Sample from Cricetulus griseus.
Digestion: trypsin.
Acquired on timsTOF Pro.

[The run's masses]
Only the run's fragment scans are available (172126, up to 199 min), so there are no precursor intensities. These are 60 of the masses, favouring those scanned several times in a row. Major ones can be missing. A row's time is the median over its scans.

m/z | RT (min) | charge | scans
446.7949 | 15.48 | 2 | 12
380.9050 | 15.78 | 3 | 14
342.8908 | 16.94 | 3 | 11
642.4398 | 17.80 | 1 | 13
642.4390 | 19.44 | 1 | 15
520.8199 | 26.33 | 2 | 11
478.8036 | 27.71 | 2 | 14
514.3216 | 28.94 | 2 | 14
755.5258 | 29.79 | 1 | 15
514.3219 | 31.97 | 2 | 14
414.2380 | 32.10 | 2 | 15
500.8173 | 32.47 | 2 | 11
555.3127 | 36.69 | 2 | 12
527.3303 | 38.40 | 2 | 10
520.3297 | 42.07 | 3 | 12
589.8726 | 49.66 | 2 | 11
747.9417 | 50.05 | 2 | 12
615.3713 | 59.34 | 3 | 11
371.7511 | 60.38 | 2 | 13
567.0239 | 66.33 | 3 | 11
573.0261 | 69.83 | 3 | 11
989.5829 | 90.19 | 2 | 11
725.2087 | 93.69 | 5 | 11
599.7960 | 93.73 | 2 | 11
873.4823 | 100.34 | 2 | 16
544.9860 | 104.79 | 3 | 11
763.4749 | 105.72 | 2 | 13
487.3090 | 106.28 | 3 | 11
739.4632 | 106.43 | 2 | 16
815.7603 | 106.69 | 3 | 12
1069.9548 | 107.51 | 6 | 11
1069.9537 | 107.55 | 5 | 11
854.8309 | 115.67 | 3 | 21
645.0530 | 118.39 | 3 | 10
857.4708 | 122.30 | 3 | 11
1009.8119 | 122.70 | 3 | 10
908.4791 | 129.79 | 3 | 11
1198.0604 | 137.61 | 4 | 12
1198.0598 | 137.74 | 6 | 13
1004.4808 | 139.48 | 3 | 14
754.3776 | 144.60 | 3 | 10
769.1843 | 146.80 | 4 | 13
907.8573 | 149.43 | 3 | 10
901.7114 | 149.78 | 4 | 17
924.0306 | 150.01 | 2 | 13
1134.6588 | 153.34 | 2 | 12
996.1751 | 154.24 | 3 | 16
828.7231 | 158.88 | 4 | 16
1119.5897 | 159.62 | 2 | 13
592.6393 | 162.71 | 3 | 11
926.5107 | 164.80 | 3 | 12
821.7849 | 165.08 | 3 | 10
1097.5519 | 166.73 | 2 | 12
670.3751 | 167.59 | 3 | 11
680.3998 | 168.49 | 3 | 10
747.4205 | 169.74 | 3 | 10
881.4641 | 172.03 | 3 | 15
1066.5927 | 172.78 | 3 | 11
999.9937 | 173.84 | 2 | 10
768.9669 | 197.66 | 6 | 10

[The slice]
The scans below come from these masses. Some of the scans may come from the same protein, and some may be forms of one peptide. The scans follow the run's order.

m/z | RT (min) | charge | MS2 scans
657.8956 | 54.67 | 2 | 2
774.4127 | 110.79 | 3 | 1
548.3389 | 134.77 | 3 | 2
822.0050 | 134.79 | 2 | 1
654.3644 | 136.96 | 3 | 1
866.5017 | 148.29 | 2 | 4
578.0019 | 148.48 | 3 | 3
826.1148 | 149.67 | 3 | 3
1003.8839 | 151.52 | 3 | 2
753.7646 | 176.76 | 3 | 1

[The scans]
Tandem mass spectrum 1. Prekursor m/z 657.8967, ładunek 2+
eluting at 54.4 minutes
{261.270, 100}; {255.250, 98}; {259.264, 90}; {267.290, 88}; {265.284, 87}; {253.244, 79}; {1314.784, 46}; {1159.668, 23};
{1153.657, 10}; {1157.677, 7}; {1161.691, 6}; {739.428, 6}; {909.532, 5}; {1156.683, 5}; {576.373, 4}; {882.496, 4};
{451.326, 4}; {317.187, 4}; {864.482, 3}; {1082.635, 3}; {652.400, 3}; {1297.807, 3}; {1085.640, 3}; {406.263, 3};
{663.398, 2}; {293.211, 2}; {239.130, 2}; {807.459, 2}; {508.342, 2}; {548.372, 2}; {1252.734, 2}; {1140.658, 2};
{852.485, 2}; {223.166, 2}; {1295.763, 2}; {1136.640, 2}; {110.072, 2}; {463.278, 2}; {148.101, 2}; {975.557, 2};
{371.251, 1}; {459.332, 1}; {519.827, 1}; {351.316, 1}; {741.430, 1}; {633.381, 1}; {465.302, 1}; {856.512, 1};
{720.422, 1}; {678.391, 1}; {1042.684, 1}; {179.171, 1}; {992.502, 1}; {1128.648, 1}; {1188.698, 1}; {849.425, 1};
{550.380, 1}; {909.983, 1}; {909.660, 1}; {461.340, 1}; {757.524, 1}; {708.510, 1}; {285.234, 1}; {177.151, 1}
Proposed sequence: (tmtpro)-TGISGSGK(tmtpro)
Est. probability: 80%
Close rivals: anything else, probability 20%
From: Bifunctional coenzyme A synthase (Coasy, G3HLX5), if the peptide is right
Assigned peaks:
{261.270, 100} ?; {255.250, 98} ?; {259.264, 90} ?; {267.290, 88} ?; {265.284, 87} ?; {253.244, 79} ?; {1314.784, 46} precursor; {1159.668, 23} ?;
{1153.657, 10} ?; {1157.677, 7} ?; {1161.691, 6} ?; {739.428, 6} y5; {909.532, 5} y7; {1156.683, 5} ?; {576.373, 4} b3; {882.496, 4} ?;
{451.326, 4} y1; {317.187, 4} ?; {864.482, 3} b7; {1082.635, 3} ?; {652.400, 3} y4; {1297.807, 3} ?; {1085.640, 3} ?; {406.263, 3} b1;
{663.398, 2} b4; {293.211, 2} ?; {239.130, 2} ?; {807.459, 2} b6; {508.342, 2} y2; {548.372, 2} a3; {1252.734, 2} ?; {1140.658, 2} ?;
{852.485, 2} ?; {223.166, 2} ?; {1295.763, 2} ?; {1136.640, 2} ?; {110.072, 2} ?; {463.278, 2} b2; {148.101, 2} ?; {975.557, 2} ?;
{371.251, 1} ?; {459.332, 1} ?; {519.827, 1} ?; {351.316, 1} ?; {741.430, 1} ?; {633.381, 1} ?; {465.302, 1} ?; {856.512, 1} ?;
{720.422, 1} b5; {678.391, 1} ?; {1042.684, 1} ?; {179.171, 1} ?; {992.502, 1} ?; {1128.648, 1} ?; {1188.698, 1} ?; {849.425, 1} ?;
{550.380, 1} ?; {909.983, 1} ?; {909.660, 1} ?; {461.340, 1} ?; {757.524, 1} ?; {708.510, 1} ?; {285.234, 1} ?; {177.151, 1} ?

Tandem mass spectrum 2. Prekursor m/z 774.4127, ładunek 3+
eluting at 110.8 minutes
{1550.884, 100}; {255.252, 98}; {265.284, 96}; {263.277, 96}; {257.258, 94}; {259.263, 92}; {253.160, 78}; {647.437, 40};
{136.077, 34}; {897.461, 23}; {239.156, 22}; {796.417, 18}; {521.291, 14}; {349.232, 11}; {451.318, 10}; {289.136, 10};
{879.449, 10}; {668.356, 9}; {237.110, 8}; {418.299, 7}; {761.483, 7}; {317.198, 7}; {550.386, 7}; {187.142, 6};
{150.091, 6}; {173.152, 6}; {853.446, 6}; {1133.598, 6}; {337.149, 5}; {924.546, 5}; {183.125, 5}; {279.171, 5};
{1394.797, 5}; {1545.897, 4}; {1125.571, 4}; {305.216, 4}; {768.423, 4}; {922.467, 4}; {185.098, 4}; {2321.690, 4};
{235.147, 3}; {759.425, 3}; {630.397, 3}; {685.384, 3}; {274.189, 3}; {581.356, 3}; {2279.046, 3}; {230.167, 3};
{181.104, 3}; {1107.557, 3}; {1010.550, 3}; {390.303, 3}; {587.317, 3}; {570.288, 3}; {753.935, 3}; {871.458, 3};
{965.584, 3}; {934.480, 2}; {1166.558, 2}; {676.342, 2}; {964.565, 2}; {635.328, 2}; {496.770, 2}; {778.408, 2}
Proposed sequence: (tmtpro)-TDFQTLDGSQYNPVK(tmtpro)
Est. probability: 99%
Close rivals: none found
From: Bifunctional coenzyme A synthase (Coasy, G3HLX5)
Assigned peaks:
{1550.884, 100} ?; {255.252, 98} ?; {265.284, 96} ?; {263.277, 96} ?; {257.258, 94} ?; {259.263, 92} ?; {253.160, 78} ?; {647.437, 40} y3;
{136.077, 34} Y immonium; {897.461, 23} b5; {239.156, 22} ?; {796.417, 18} b4; {521.291, 14} b2; {349.232, 11} ?; {451.318, 10} y1; {289.136, 10} ?;
{879.449, 10} b5-H2O; {668.356, 9} b3; {237.110, 8} ?; {418.299, 7} ?; {761.483, 7} y4; {317.198, 7} ?; {550.386, 7} y2; {187.142, 6} ?;
{150.091, 6} ?; {173.152, 6} ?; {853.446, 6} ?; {1133.598, 6} ?; {337.149, 5} ?; {924.546, 5} y5; {183.125, 5} ?; {279.171, 5} ?;
{1394.797, 5} ?; {1545.897, 4} ?; {1125.571, 4} b7; {305.216, 4} intact tag; {768.423, 4} a4; {922.467, 4} ?; {185.098, 4} ?; {2321.690, 4} ?;
{235.147, 3} ?; {759.425, 3} ?; {630.397, 3} ?; {685.384, 3} ?; {274.189, 3} ?; {581.356, 3} ?; {2279.046, 3} ?; {230.167, 3} ?;
{181.104, 3} ?; {1107.557, 3} b7-H2O; {1010.550, 3} b6; {390.303, 3} ?; {587.317, 3} ?; {570.288, 3} ?; {753.935, 3} ?; {871.458, 3} ?;
{965.584, 3} ?; {934.480, 2} ?; {1166.558, 2} ?; {676.342, 2} ?; {964.565, 2} ?; {635.328, 2} ?; {496.770, 2} ?; {778.408, 2} b4-H2O

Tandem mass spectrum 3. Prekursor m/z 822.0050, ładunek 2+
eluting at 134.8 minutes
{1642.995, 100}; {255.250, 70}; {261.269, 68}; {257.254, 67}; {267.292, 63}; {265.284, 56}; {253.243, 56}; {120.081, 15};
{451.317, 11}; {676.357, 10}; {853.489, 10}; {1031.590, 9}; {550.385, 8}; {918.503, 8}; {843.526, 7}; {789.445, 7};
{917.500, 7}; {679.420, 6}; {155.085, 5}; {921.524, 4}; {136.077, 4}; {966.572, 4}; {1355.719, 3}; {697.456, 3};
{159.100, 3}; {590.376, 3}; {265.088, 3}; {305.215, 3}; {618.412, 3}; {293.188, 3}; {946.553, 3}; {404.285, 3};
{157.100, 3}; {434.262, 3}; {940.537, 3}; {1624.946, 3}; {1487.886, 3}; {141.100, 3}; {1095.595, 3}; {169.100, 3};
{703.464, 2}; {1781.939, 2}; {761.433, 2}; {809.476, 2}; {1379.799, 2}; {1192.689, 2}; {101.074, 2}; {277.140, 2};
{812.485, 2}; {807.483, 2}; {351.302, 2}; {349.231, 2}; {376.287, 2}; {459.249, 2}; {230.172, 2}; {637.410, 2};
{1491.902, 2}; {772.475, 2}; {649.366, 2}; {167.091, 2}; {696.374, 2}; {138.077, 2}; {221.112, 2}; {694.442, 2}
Proposed sequence: (tmtpro)-VSVIQDFVK(tmtpro)
Est. probability: 90%
Close rivals: none found
From: CGG triplet repeat-binding protein 1 (Cggbp1, G3GYF2)
Assigned peaks:
{1642.995, 100} precursor; {255.250, 70} ?; {261.269, 68} ?; {257.254, 67} ?; {267.292, 63} ?; {265.284, 56} ?; {253.243, 56} ?; {120.081, 15} F immonium;
{451.317, 11} y1; {676.357, 10} ?; {853.489, 10} ?; {1031.590, 9} ?; {550.385, 8} y2; {918.503, 8} ?; {843.526, 7} ?; {789.445, 7} ?;
{917.500, 7} ?; {679.420, 6} ?; {155.085, 5} ?; {921.524, 4} ?; {136.077, 4} ?; {966.572, 4} ?; {1355.719, 3} ?; {697.456, 3} y3;
{159.100, 3} ?; {590.376, 3} b3; {265.088, 3} ?; {305.215, 3} intact tag; {618.412, 3} ?; {293.188, 3} ?; {946.553, 3} b6; {404.285, 3} b1;
{157.100, 3} ?; {434.262, 3} ?; {940.537, 3} y5; {1624.946, 3} ?; {1487.886, 3} ?; {141.100, 3} ?; {1095.595, 3} ?; {169.100, 3} ?;
{703.464, 2} b4; {1781.939, 2} ?; {761.433, 2} ?; {809.476, 2} ?; {1379.799, 2} ?; {1192.689, 2} b8; {101.074, 2} ?; {277.140, 2} ?;
{812.485, 2} y4; {807.483, 2} ?; {351.302, 2} ?; {349.231, 2} ?; {376.287, 2} a1; {459.249, 2} ?; {230.172, 2} ?; {637.410, 2} ?;
{1491.902, 2} ?; {772.475, 2} ?; {649.366, 2} ?; {167.091, 2} ?; {696.374, 2} ?; {138.077, 2} ?; {221.112, 2} ?; {694.442, 2} ?

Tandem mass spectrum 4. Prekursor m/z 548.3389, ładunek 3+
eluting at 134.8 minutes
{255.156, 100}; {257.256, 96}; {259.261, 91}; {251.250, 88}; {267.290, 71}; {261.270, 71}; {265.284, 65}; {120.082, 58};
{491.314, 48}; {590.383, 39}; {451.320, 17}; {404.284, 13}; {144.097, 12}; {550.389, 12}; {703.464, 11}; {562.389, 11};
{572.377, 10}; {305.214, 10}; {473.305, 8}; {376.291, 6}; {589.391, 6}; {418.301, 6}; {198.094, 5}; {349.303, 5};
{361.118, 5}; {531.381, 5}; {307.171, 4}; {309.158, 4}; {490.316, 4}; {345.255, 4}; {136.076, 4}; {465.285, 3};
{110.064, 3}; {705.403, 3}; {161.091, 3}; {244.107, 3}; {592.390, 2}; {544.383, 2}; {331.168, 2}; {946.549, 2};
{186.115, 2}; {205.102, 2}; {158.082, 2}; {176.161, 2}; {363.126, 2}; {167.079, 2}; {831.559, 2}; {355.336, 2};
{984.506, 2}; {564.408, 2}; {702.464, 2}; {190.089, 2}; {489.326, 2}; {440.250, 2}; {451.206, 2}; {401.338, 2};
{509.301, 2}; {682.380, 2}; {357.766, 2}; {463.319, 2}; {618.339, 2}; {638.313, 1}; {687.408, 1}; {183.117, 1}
The same neutral mass as scan 3, in a different charge state and at about the same time. Recurring here: scan 3's b1, b3, b4, b6, y1 and y2.
Proposed sequence: (tmtpro)-VSVIQDFVK(tmtpro)
Est. probability: 99%
Close rivals: none found
From: CGG triplet repeat-binding protein 1 (Cggbp1, G3GYF2)
Assigned peaks:
{255.156, 100} ?; {257.256, 96} ?; {259.261, 91} ?; {251.250, 88} ?; {267.290, 71} ?; {261.270, 71} ?; {265.284, 65} ?; {120.082, 58} F immonium;
{491.314, 48} b2; {590.383, 39} b3; {451.320, 17} y1; {404.284, 13} b1; {144.097, 12} ?; {550.389, 12} y2; {703.464, 11} b4; {562.389, 11} a3;
{572.377, 10} b3-H2O; {305.214, 10} intact tag; {473.305, 8} b2-H2O; {376.291, 6} a1; {589.391, 6} ?; {418.301, 6} ?; {198.094, 5} ?; {349.303, 5} ?;
{361.118, 5} ?; {531.381, 5} ?; {307.171, 4} ?; {309.158, 4} ?; {490.316, 4} ?; {345.255, 4} ?; {136.076, 4} ?; {465.285, 3} ?;
{110.064, 3} ?; {705.403, 3} ?; {161.091, 3} ?; {244.107, 3} ?; {592.390, 2} ?; {544.383, 2} ?; {331.168, 2} ?; {946.549, 2} b6;
{186.115, 2} ?; {205.102, 2} ?; {158.082, 2} ?; {176.161, 2} ?; {363.126, 2} ?; {167.079, 2} ?; {831.559, 2} ?; {355.336, 2} ?;
{984.506, 2} ?; {564.408, 2} ?; {702.464, 2} ?; {190.089, 2} ?; {489.326, 2} ?; {440.250, 2} ?; {451.206, 2} ?; {401.338, 2} ?;
{509.301, 2} ?; {682.380, 2} ?; {357.766, 2} ?; {463.319, 2} a2; {618.339, 2} ?; {638.313, 1} ?; {687.408, 1} ?; {183.117, 1} ?

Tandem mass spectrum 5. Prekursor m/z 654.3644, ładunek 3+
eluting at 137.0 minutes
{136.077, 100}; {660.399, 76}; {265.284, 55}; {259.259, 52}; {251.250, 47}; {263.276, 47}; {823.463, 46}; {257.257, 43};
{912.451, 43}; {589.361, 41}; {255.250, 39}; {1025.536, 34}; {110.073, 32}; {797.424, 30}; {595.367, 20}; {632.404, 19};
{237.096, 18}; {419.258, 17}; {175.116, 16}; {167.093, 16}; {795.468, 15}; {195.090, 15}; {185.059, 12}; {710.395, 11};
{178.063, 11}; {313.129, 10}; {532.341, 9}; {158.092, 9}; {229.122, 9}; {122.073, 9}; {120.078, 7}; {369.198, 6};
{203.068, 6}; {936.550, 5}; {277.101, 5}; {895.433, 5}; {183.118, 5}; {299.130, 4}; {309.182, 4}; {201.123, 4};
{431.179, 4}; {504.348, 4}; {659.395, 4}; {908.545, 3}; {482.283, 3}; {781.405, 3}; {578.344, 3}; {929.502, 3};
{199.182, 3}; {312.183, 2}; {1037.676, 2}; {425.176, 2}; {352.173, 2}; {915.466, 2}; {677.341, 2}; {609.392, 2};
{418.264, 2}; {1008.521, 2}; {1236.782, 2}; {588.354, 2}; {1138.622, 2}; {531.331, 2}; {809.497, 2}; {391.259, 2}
Proposed sequence: (tmtpro)-NLGAYIIDSDLLGHR
Est. probability: 99%
Close rivals: none found
From: Bifunctional coenzyme A synthase (Coasy, G3HLX5)
Assigned peaks:
{136.077, 100} Y immonium; {660.399, 76} b4; {265.284, 55} ?; {259.259, 52} ?; {251.250, 47} ?; {263.276, 47} ?; {823.463, 46} b5; {257.257, 43} ?;
{912.451, 43} y8; {589.361, 41} b3; {255.250, 39} ?; {1025.536, 34} y9; {110.073, 32} H immonium; {797.424, 30} y7; {595.367, 20} y5; {632.404, 19} a4;
{237.096, 18} ?; {419.258, 17} b1; {175.116, 16} y1; {167.093, 16} ?; {795.468, 15} a5; {195.090, 15} ?; {185.059, 12} ?; {710.395, 11} y6;
{178.063, 11} ?; {313.129, 10} ?; {532.341, 9} b2; {158.092, 9} y1-NH3; {229.122, 9} ?; {122.073, 9} ?; {120.078, 7} ?; {369.198, 6} y3;
{203.068, 6} int(DS); {936.550, 5} b6; {277.101, 5} ?; {895.433, 5} y8-NH3; {183.118, 5} ?; {299.130, 4} ?; {309.182, 4} ?; {201.123, 4} ?;
{431.179, 4} int(IDSD); {504.348, 4} a2; {659.395, 4} ?; {908.545, 3} ?; {482.283, 3} y4; {781.405, 3} ?; {578.344, 3} y5-NH3; {929.502, 3} ?;
{199.182, 3} ?; {312.183, 2} ?; {1037.676, 2} ?; {425.176, 2} ?; {352.173, 2} y3-NH3; {915.466, 2} ?; {677.341, 2} ?; {609.392, 2} ?;
{418.264, 2} ?; {1008.521, 2} y9-NH3; {1236.782, 2} ?; {588.354, 2} ?; {1138.622, 2} y10; {531.331, 2} ?; {809.497, 2} ?; {391.259, 2} a1

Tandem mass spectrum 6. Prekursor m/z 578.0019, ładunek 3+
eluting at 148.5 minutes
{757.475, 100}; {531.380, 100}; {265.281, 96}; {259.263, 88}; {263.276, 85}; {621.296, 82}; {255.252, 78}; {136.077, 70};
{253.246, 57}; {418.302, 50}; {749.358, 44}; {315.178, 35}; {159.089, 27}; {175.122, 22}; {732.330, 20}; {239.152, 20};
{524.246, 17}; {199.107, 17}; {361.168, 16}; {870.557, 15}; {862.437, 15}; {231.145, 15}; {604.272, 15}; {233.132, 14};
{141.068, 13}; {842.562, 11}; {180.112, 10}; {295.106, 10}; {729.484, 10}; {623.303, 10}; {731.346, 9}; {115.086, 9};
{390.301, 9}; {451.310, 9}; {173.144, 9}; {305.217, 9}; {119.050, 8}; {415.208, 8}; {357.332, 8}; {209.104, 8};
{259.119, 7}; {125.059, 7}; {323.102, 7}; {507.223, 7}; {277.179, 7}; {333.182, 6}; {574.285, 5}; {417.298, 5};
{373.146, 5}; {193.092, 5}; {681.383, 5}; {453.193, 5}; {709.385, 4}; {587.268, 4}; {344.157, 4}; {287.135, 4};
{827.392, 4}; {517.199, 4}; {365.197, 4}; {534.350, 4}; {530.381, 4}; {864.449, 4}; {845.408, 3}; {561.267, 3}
Proposed sequence: (tmtpro)-LLPELLQPYGER
Est. probability: 99%
Close rivals: none found
From: Bifunctional coenzyme A synthase (Coasy, G3HLX5)
Assigned peaks:
{757.475, 100} b4; {531.380, 100} b2; {265.281, 96} ?; {259.263, 88} ?; {263.276, 85} ?; {621.296, 82} y5; {255.252, 78} ?; {136.077, 70} Y immonium;
{253.246, 57} ?; {418.302, 50} b1; {749.358, 44} y6; {315.178, 35} ?; {159.089, 27} ?; {175.122, 22} ?; {732.330, 20} y6-NH3; {239.152, 20} ?;
{524.246, 17} y4; {199.107, 17} ?; {361.168, 16} ?; {870.557, 15} b5; {862.437, 15} y7; {231.145, 15} ?; {604.272, 15} y5-NH3; {233.132, 14} ?;
{141.068, 13} ?; {842.562, 11} a5; {180.112, 10} ?; {295.106, 10} ?; {729.484, 10} a4; {623.303, 10} ?; {731.346, 9} y6-H2O; {115.086, 9} ?;
{390.301, 9} a1; {451.310, 9} ?; {173.144, 9} ?; {305.217, 9} ?; {119.050, 8} ?; {415.208, 8} ?; {357.332, 8} ?; {209.104, 8} ?;
{259.119, 7} ?; {125.059, 7} ?; {323.102, 7} ?; {507.223, 7} y4-NH3; {277.179, 7} ?; {333.182, 6} ?; {574.285, 5} ?; {417.298, 5} ?;
{373.146, 5} ?; {193.092, 5} ?; {681.383, 5} ?; {453.193, 5} ?; {709.385, 4} ?; {587.268, 4} ?; {344.157, 4} y3-NH3; {287.135, 4} y2-NH3;
{827.392, 4} ?; {517.199, 4} ?; {365.197, 4} ?; {534.350, 4} ?; {530.381, 4} ?; {864.449, 4} ?; {845.408, 3} y7-NH3; {561.267, 3} ?

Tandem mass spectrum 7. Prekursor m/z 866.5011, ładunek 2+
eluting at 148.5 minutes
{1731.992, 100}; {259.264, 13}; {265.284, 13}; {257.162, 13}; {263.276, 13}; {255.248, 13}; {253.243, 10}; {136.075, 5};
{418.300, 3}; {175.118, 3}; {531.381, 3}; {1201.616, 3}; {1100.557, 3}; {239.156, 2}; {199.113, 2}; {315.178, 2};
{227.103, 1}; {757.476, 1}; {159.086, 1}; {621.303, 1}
The same neutral mass as scan 6, at another charge and at about the same time. The peaks in common include scan 6's b1, b2, b4 and y5.
Proposed sequence: (tmtpro)-LLPELLQPYGER
Est. probability: 90%
Close rivals: none found
From: Bifunctional coenzyme A synthase (Coasy, G3HLX5)
Assigned peaks:
{1731.992, 100} precursor; {259.264, 13} ?; {265.284, 13} ?; {257.162, 13} ?; {263.276, 13} ?; {255.248, 13} ?; {253.243, 10} ?; {136.075, 5} Y immonium;
{418.300, 3} b1; {175.118, 3} y1; {531.381, 3} b2; {1201.616, 3} y10; {1100.557, 3} ?; {239.156, 2} ?; {199.113, 2} ?; {315.178, 2} ?;
{227.103, 1} ?; {757.476, 1} b4; {159.086, 1} ?; {621.303, 1} y5

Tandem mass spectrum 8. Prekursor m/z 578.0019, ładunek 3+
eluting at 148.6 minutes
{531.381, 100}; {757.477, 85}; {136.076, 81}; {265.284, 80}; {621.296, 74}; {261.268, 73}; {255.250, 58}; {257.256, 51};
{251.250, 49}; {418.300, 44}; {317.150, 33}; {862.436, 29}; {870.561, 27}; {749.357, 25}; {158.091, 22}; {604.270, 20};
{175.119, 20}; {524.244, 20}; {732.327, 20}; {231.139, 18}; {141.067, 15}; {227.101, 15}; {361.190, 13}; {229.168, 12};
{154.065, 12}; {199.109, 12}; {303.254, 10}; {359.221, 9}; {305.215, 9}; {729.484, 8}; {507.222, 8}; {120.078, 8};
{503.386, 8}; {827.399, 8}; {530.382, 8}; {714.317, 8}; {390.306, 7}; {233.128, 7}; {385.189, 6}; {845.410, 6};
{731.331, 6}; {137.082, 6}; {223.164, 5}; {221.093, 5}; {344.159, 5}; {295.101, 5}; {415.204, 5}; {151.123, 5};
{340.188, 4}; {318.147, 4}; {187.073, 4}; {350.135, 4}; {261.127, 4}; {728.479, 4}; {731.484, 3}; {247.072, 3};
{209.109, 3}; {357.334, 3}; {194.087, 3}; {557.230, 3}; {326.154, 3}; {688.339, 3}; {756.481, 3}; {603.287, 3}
Same precursor as scan 6 and at about the same time. Shared peaks include scan 6's b1, b2, b4, b5, y4, y5, y6 and y7.
Proposed sequence: (tmtpro)-LLPELLQPYGER
Est. probability: 99%
Close rivals: none found
From: Bifunctional coenzyme A synthase (Coasy, G3HLX5)
Assigned peaks:
{531.381, 100} b2; {757.477, 85} b4; {136.076, 81} Y immonium; {265.284, 80} ?; {621.296, 74} y5; {261.268, 73} ?; {255.250, 58} ?; {257.256, 51} ?;
{251.250, 49} ?; {418.300, 44} b1; {317.150, 33} ?; {862.436, 29} y7; {870.561, 27} b5; {749.357, 25} y6; {158.091, 22} y1-NH3; {604.270, 20} y5-NH3;
{175.119, 20} y1; {524.244, 20} y4; {732.327, 20} y6-NH3; {231.139, 18} ?; {141.067, 15} ?; {227.101, 15} int(PE); {361.190, 13} ?; {229.168, 12} ?;
{154.065, 12} ?; {199.109, 12} int(PE-CO); {303.254, 10} ?; {359.221, 9} ?; {305.215, 9} intact tag; {729.484, 8} a4; {507.222, 8} y4-NH3; {120.078, 8} ?;
{503.386, 8} a2; {827.399, 8} ?; {530.382, 8} ?; {714.317, 8} ?; {390.306, 7} a1; {233.128, 7} ?; {385.189, 6} ?; {845.410, 6} y7-NH3;
{731.331, 6} ?; {137.082, 6} ?; {223.164, 5} ?; {221.093, 5} int(YG); {344.159, 5} y3-NH3; {295.101, 5} ?; {415.204, 5} ?; {151.123, 5} ?;
{340.188, 4} int(LPE); {318.147, 4} int(PYG); {187.073, 4} int(GE); {350.135, 4} int(YGE); {261.127, 4} ?; {728.479, 4} ?; {731.484, 3} ?; {247.072, 3} ?;
{209.109, 3} ?; {357.334, 3} ?; {194.087, 3} ?; {557.230, 3} ?; {326.154, 3} ?; {688.339, 3} ?; {756.481, 3} ?; {603.287, 3} y5-H2O

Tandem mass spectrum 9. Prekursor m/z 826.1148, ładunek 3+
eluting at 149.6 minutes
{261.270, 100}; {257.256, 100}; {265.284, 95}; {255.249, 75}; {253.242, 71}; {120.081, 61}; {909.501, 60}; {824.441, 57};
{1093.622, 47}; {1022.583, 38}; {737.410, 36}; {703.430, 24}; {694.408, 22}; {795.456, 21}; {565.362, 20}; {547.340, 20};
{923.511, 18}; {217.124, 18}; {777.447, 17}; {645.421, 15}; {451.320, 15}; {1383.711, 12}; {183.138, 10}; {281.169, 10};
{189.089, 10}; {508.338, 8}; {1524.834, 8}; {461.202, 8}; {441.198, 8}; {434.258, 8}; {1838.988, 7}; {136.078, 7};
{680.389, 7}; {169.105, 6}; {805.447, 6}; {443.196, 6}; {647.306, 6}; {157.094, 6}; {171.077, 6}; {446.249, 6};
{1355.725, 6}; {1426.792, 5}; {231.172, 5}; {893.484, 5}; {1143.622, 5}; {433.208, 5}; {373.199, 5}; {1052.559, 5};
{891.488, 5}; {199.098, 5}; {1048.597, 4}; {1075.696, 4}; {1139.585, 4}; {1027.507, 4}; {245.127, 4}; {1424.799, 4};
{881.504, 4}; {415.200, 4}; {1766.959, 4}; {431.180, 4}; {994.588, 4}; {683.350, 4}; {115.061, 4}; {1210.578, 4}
Proposed sequence: (tmtpro)-EIFTNLAPFSEVSGDGGK(tmtpro)
Est. probability: 99%
Close rivals: none found
From: DENN domain containing 10 (Dennd10, A0A8C2MHE7)
Assigned peaks:
{261.270, 100} ?; {257.256, 100} ?; {265.284, 95} ?; {255.249, 75} ?; {253.242, 71} ?; {120.081, 61} F immonium; {909.501, 60} b5; {824.441, 57} y6;
{1093.622, 47} b7; {1022.583, 38} b6; {737.410, 36} y5; {703.430, 24} ?; {694.408, 22} b3; {795.456, 21} b4; {565.362, 20} y3; {547.340, 20} b2;
{923.511, 18} y7; {217.124, 18} ?; {777.447, 17} b4-H2O; {645.421, 15} ?; {451.320, 15} y1; {1383.711, 12} y11; {183.138, 10} ?; {281.169, 10} ?;
{189.089, 10} ?; {508.338, 8} y2; {1524.834, 8} ?; {461.202, 8} int(PFSE); {441.198, 8} ?; {434.258, 8} b1; {1838.988, 7} ?; {136.078, 7} ?;
{680.389, 7} y4; {169.105, 6} ?; {805.447, 6} ?; {443.196, 6} ?; {647.306, 6} int(PFSEVS); {157.094, 6} ?; {171.077, 6} ?; {446.249, 6} ?;
{1355.725, 6} ?; {1426.792, 5} ?; {231.172, 5} ?; {893.484, 5} ?; {1143.622, 5} ?; {433.208, 5} ?; {373.199, 5} ?; {1052.559, 5} y8;
{891.488, 5} b5-H2O; {199.098, 5} ?; {1048.597, 4} ?; {1075.696, 4} ?; {1139.585, 4} y9; {1027.507, 4} ?; {245.127, 4} int(PF); {1424.799, 4} ?;
{881.504, 4} a5; {415.200, 4} ?; {1766.959, 4} ?; {431.180, 4} ?; {994.588, 4} a6; {683.350, 4} y11-H2O 2+; {115.061, 4} ?; {1210.578, 4} ?

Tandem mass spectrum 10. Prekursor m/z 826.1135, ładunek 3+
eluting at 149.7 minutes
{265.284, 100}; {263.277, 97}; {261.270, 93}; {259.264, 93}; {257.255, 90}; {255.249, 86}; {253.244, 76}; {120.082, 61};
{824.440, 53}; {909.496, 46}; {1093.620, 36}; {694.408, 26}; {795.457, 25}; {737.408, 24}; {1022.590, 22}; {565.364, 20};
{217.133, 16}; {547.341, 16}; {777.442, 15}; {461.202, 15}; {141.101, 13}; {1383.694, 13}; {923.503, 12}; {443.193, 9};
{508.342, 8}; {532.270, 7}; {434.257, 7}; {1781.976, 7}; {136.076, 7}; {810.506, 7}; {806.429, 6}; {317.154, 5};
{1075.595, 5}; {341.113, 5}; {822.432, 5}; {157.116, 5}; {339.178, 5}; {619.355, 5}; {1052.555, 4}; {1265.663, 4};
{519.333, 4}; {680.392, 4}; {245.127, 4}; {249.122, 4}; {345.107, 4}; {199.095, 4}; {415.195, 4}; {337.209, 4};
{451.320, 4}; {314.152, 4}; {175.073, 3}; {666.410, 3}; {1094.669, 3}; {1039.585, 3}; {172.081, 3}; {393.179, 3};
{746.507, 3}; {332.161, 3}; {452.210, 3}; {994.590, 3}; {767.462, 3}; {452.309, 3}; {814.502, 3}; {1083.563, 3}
Same precursor as scan 9 and at about the same time. Recurring here: that scan's y2, y3, y4, y5, y6, y7, y8 and y11.
Proposed sequence: (tmtpro)-EIFTNLAPFSEVSGDGGK(tmtpro)
Est. probability: 99%
Close rivals: none found
From: DENN domain containing 10 (Dennd10, A0A8C2MHE7)
Assigned peaks:
{265.284, 100} ?; {263.277, 97} ?; {261.270, 93} ?; {259.264, 93} ?; {257.255, 90} ?; {255.249, 86} ?; {253.244, 76} ?; {120.082, 61} F immonium;
{824.440, 53} y6; {909.496, 46} b5; {1093.620, 36} b7; {694.408, 26} b3; {795.457, 25} b4; {737.408, 24} y5; {1022.590, 22} b6; {565.364, 20} y3;
{217.133, 16} ?; {547.341, 16} b2; {777.442, 15} b4-H2O; {461.202, 15} int(PFSE); {141.101, 13} ?; {1383.694, 13} y11; {923.503, 12} y7; {443.193, 9} ?;
{508.342, 8} y2; {532.270, 7} ?; {434.257, 7} b1; {1781.976, 7} ?; {136.076, 7} ?; {810.506, 7} ?; {806.429, 6} y6-H2O; {317.154, 5} ?;
{1075.595, 5} ?; {341.113, 5} ?; {822.432, 5} ?; {157.116, 5} ?; {339.178, 5} ?; {619.355, 5} ?; {1052.555, 4} y8; {1265.663, 4} ?;
{519.333, 4} ?; {680.392, 4} y4; {245.127, 4} ?; {249.122, 4} ?; {345.107, 4} ?; {199.095, 4} ?; {415.195, 4} ?; {337.209, 4} ?;
{451.320, 4} y1; {314.152, 4} int(PFS-H2O); {175.073, 3} ?; {666.410, 3} a3; {1094.669, 3} ?; {1039.585, 3} ?; {172.081, 3} ?; {393.179, 3} ?;
{746.507, 3} ?; {332.161, 3} int(PFS); {452.210, 3} ?; {994.590, 3} a6; {767.462, 3} a4; {452.309, 3} ?; {814.502, 3} ?; {1083.563, 3} ?

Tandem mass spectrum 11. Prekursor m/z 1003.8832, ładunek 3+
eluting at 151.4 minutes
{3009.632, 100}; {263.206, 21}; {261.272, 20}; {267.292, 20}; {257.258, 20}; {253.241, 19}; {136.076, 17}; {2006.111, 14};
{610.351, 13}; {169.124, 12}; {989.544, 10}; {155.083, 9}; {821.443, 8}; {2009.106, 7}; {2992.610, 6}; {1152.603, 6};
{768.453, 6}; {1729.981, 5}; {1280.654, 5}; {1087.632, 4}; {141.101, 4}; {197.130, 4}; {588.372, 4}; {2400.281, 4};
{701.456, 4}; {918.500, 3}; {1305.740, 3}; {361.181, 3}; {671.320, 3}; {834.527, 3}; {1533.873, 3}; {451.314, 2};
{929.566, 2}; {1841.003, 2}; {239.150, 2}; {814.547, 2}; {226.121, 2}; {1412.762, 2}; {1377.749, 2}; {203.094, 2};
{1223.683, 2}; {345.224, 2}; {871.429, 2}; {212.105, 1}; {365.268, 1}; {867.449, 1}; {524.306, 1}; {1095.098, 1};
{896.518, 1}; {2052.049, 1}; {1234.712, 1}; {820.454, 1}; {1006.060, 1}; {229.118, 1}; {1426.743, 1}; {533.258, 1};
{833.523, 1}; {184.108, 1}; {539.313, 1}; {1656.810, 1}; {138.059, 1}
Proposed sequence: (tmtpro)-AYAPGGPAYQPVVEAFGTDILHK(tmtpro)
Est. probability: 99%
Close rivals: none found
From: Bifunctional coenzyme A synthase (Coasy, G3HLX5)
Assigned peaks:
{3009.632, 100} precursor; {263.206, 21} ?; {261.272, 20} ?; {267.292, 20} ?; {257.258, 20} ?; {253.241, 19} ?; {136.076, 17} Y immonium; {2006.111, 14} ?;
{610.351, 13} b3; {169.124, 12} ?; {989.544, 10} b8; {155.083, 9} ?; {821.443, 8} b6; {2009.106, 7} ?; {2992.610, 6} ?; {1152.603, 6} b9;
{768.453, 6} ?; {1729.981, 5} y13; {1280.654, 5} b10; {1087.632, 4} y7; {141.101, 4} ?; {197.130, 4} ?; {588.372, 4} y2; {2400.281, 4} y20;
{701.456, 4} y3; {918.500, 3} b7; {1305.740, 3} y9; {361.181, 3} ?; {671.320, 3} ?; {834.527, 3} ?; {1533.873, 3} y11; {451.314, 2} y1;
{929.566, 2} y5; {1841.003, 2} y14-NH3; {239.150, 2} ?; {814.547, 2} y4; {226.121, 2} ?; {1412.762, 2} ?; {1377.749, 2} ?; {203.094, 2} ?;
{1223.683, 2} ?; {345.224, 2} ?; {871.429, 2} ?; {212.105, 1} ?; {365.268, 1} ?; {867.449, 1} ?; {524.306, 1} ?; {1095.098, 1} y17 2+;
{896.518, 1} ?; {2052.049, 1} ?; {1234.712, 1} y8; {820.454, 1} ?; {1006.060, 1} ?; {229.118, 1} ?; {1426.743, 1} ?; {533.258, 1} ?;
{833.523, 1} ?; {184.108, 1} ?; {539.313, 1} b2; {1656.810, 1} ?; {138.059, 1} ?

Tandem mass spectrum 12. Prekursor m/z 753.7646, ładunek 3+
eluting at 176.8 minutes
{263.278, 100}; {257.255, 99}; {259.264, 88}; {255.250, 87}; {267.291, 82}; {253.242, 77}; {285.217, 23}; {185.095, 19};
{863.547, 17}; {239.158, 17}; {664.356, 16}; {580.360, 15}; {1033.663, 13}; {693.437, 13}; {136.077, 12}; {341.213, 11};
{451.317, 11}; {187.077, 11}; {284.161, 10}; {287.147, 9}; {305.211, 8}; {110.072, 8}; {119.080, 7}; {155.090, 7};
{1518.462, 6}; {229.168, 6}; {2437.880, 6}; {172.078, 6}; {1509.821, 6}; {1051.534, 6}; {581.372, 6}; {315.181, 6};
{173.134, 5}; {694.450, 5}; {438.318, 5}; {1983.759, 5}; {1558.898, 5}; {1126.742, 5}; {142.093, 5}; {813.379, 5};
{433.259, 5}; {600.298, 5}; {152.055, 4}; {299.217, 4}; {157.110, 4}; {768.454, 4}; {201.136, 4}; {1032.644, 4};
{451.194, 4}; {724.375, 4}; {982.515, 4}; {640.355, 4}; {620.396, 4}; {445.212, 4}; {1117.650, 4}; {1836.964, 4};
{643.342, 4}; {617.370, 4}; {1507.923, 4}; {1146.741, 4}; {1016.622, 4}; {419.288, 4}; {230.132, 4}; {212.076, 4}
Proposed sequence: (ac)-AAVVAADTQLMLGIGLIEK(tmtpro)
Est. probability: 90%
Close rivals: none found
From: DENN domain containing 10 (Dennd10, A0A8C2MHE7)
Assigned peaks:
{263.278, 100} ?; {257.255, 99} ?; {259.264, 88} ?; {255.250, 87} ?; {267.291, 82} ?; {253.242, 77} ?; {285.217, 23} ?; {185.095, 19} b2;
{863.547, 17} y5; {239.158, 17} ?; {664.356, 16} ?; {580.360, 15} y2; {1033.663, 13} y7; {693.437, 13} y3; {136.077, 12} ?; {341.213, 11} ?;
{451.317, 11} y1; {187.077, 11} ?; {284.161, 10} b3; {287.147, 9} ?; {305.211, 8} intact tag; {110.072, 8} ?; {119.080, 7} ?; {155.090, 7} ?;
{1518.462, 6} ?; {229.168, 6} ?; {2437.880, 6} ?; {172.078, 6} ?; {1509.821, 6} ?; {1051.534, 6} ?; {581.372, 6} ?; {315.181, 6} ?;
{173.134, 5} ?; {694.450, 5} ?; {438.318, 5} ?; {1983.759, 5} ?; {1558.898, 5} ?; {1126.742, 5} ?; {142.093, 5} ?; {813.379, 5} ?;
{433.259, 5} ?; {600.298, 5} ?; {152.055, 4} ?; {299.217, 4} ?; {157.110, 4} ?; {768.454, 4} ?; {201.136, 4} ?; {1032.644, 4} ?;
{451.194, 4} ?; {724.375, 4} ?; {982.515, 4} b10; {640.355, 4} ?; {620.396, 4} ?; {445.212, 4} ?; {1117.650, 4} ?; {1836.964, 4} ?;
{643.342, 4} ?; {617.370, 4} ?; {1507.923, 4} ?; {1146.741, 4} y8; {1016.622, 4} y7-NH3; {419.288, 4} ?; {230.132, 4} ?; {212.076, 4} ?

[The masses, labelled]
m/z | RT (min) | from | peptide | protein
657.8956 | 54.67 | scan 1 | (tmtpro)-TGISGSGK(tmtpro) (uncertain) | Coasy, if the peptide is right
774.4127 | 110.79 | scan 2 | (tmtpro)-TDFQTLDGSQYNPVK(tmtpro) | Coasy
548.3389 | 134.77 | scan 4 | (tmtpro)-VSVIQDFVK(tmtpro) | Cggbp1
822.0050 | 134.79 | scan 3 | (tmtpro)-VSVIQDFVK(tmtpro) | Cggbp1
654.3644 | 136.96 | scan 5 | (tmtpro)-NLGAYIIDSDLLGHR | Coasy
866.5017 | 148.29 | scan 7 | (tmtpro)-LLPELLQPYGER | Coasy
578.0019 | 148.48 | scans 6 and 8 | (tmtpro)-LLPELLQPYGER | Coasy
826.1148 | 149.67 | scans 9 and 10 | (tmtpro)-EIFTNLAPFSEVSGDGGK(tmtpro) | Dennd10
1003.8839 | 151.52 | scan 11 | (tmtpro)-AYAPGGPAYQPVVEAFGTDILHK(tmtpro) | Coasy
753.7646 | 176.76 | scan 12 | (ac)-AAVVAADTQLMLGIGLIEK(tmtpro) | Dennd10

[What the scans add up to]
- Scans 2, 5, 6, 7, 8 and 11: 4 peptides of Bifunctional coenzyme A synthase (Coasy, G3HLX5). These scans cover residues 115-129, 235-246 and 379-416 of its 563 residues. Scan 1 may belong here too.
- Scans 9, 10 and 12: 2 peptides of DENN domain containing 10 (Dennd10, A0A8C2MHE7). These scans cover residues 2-20 and 307-324 of its 357 residues.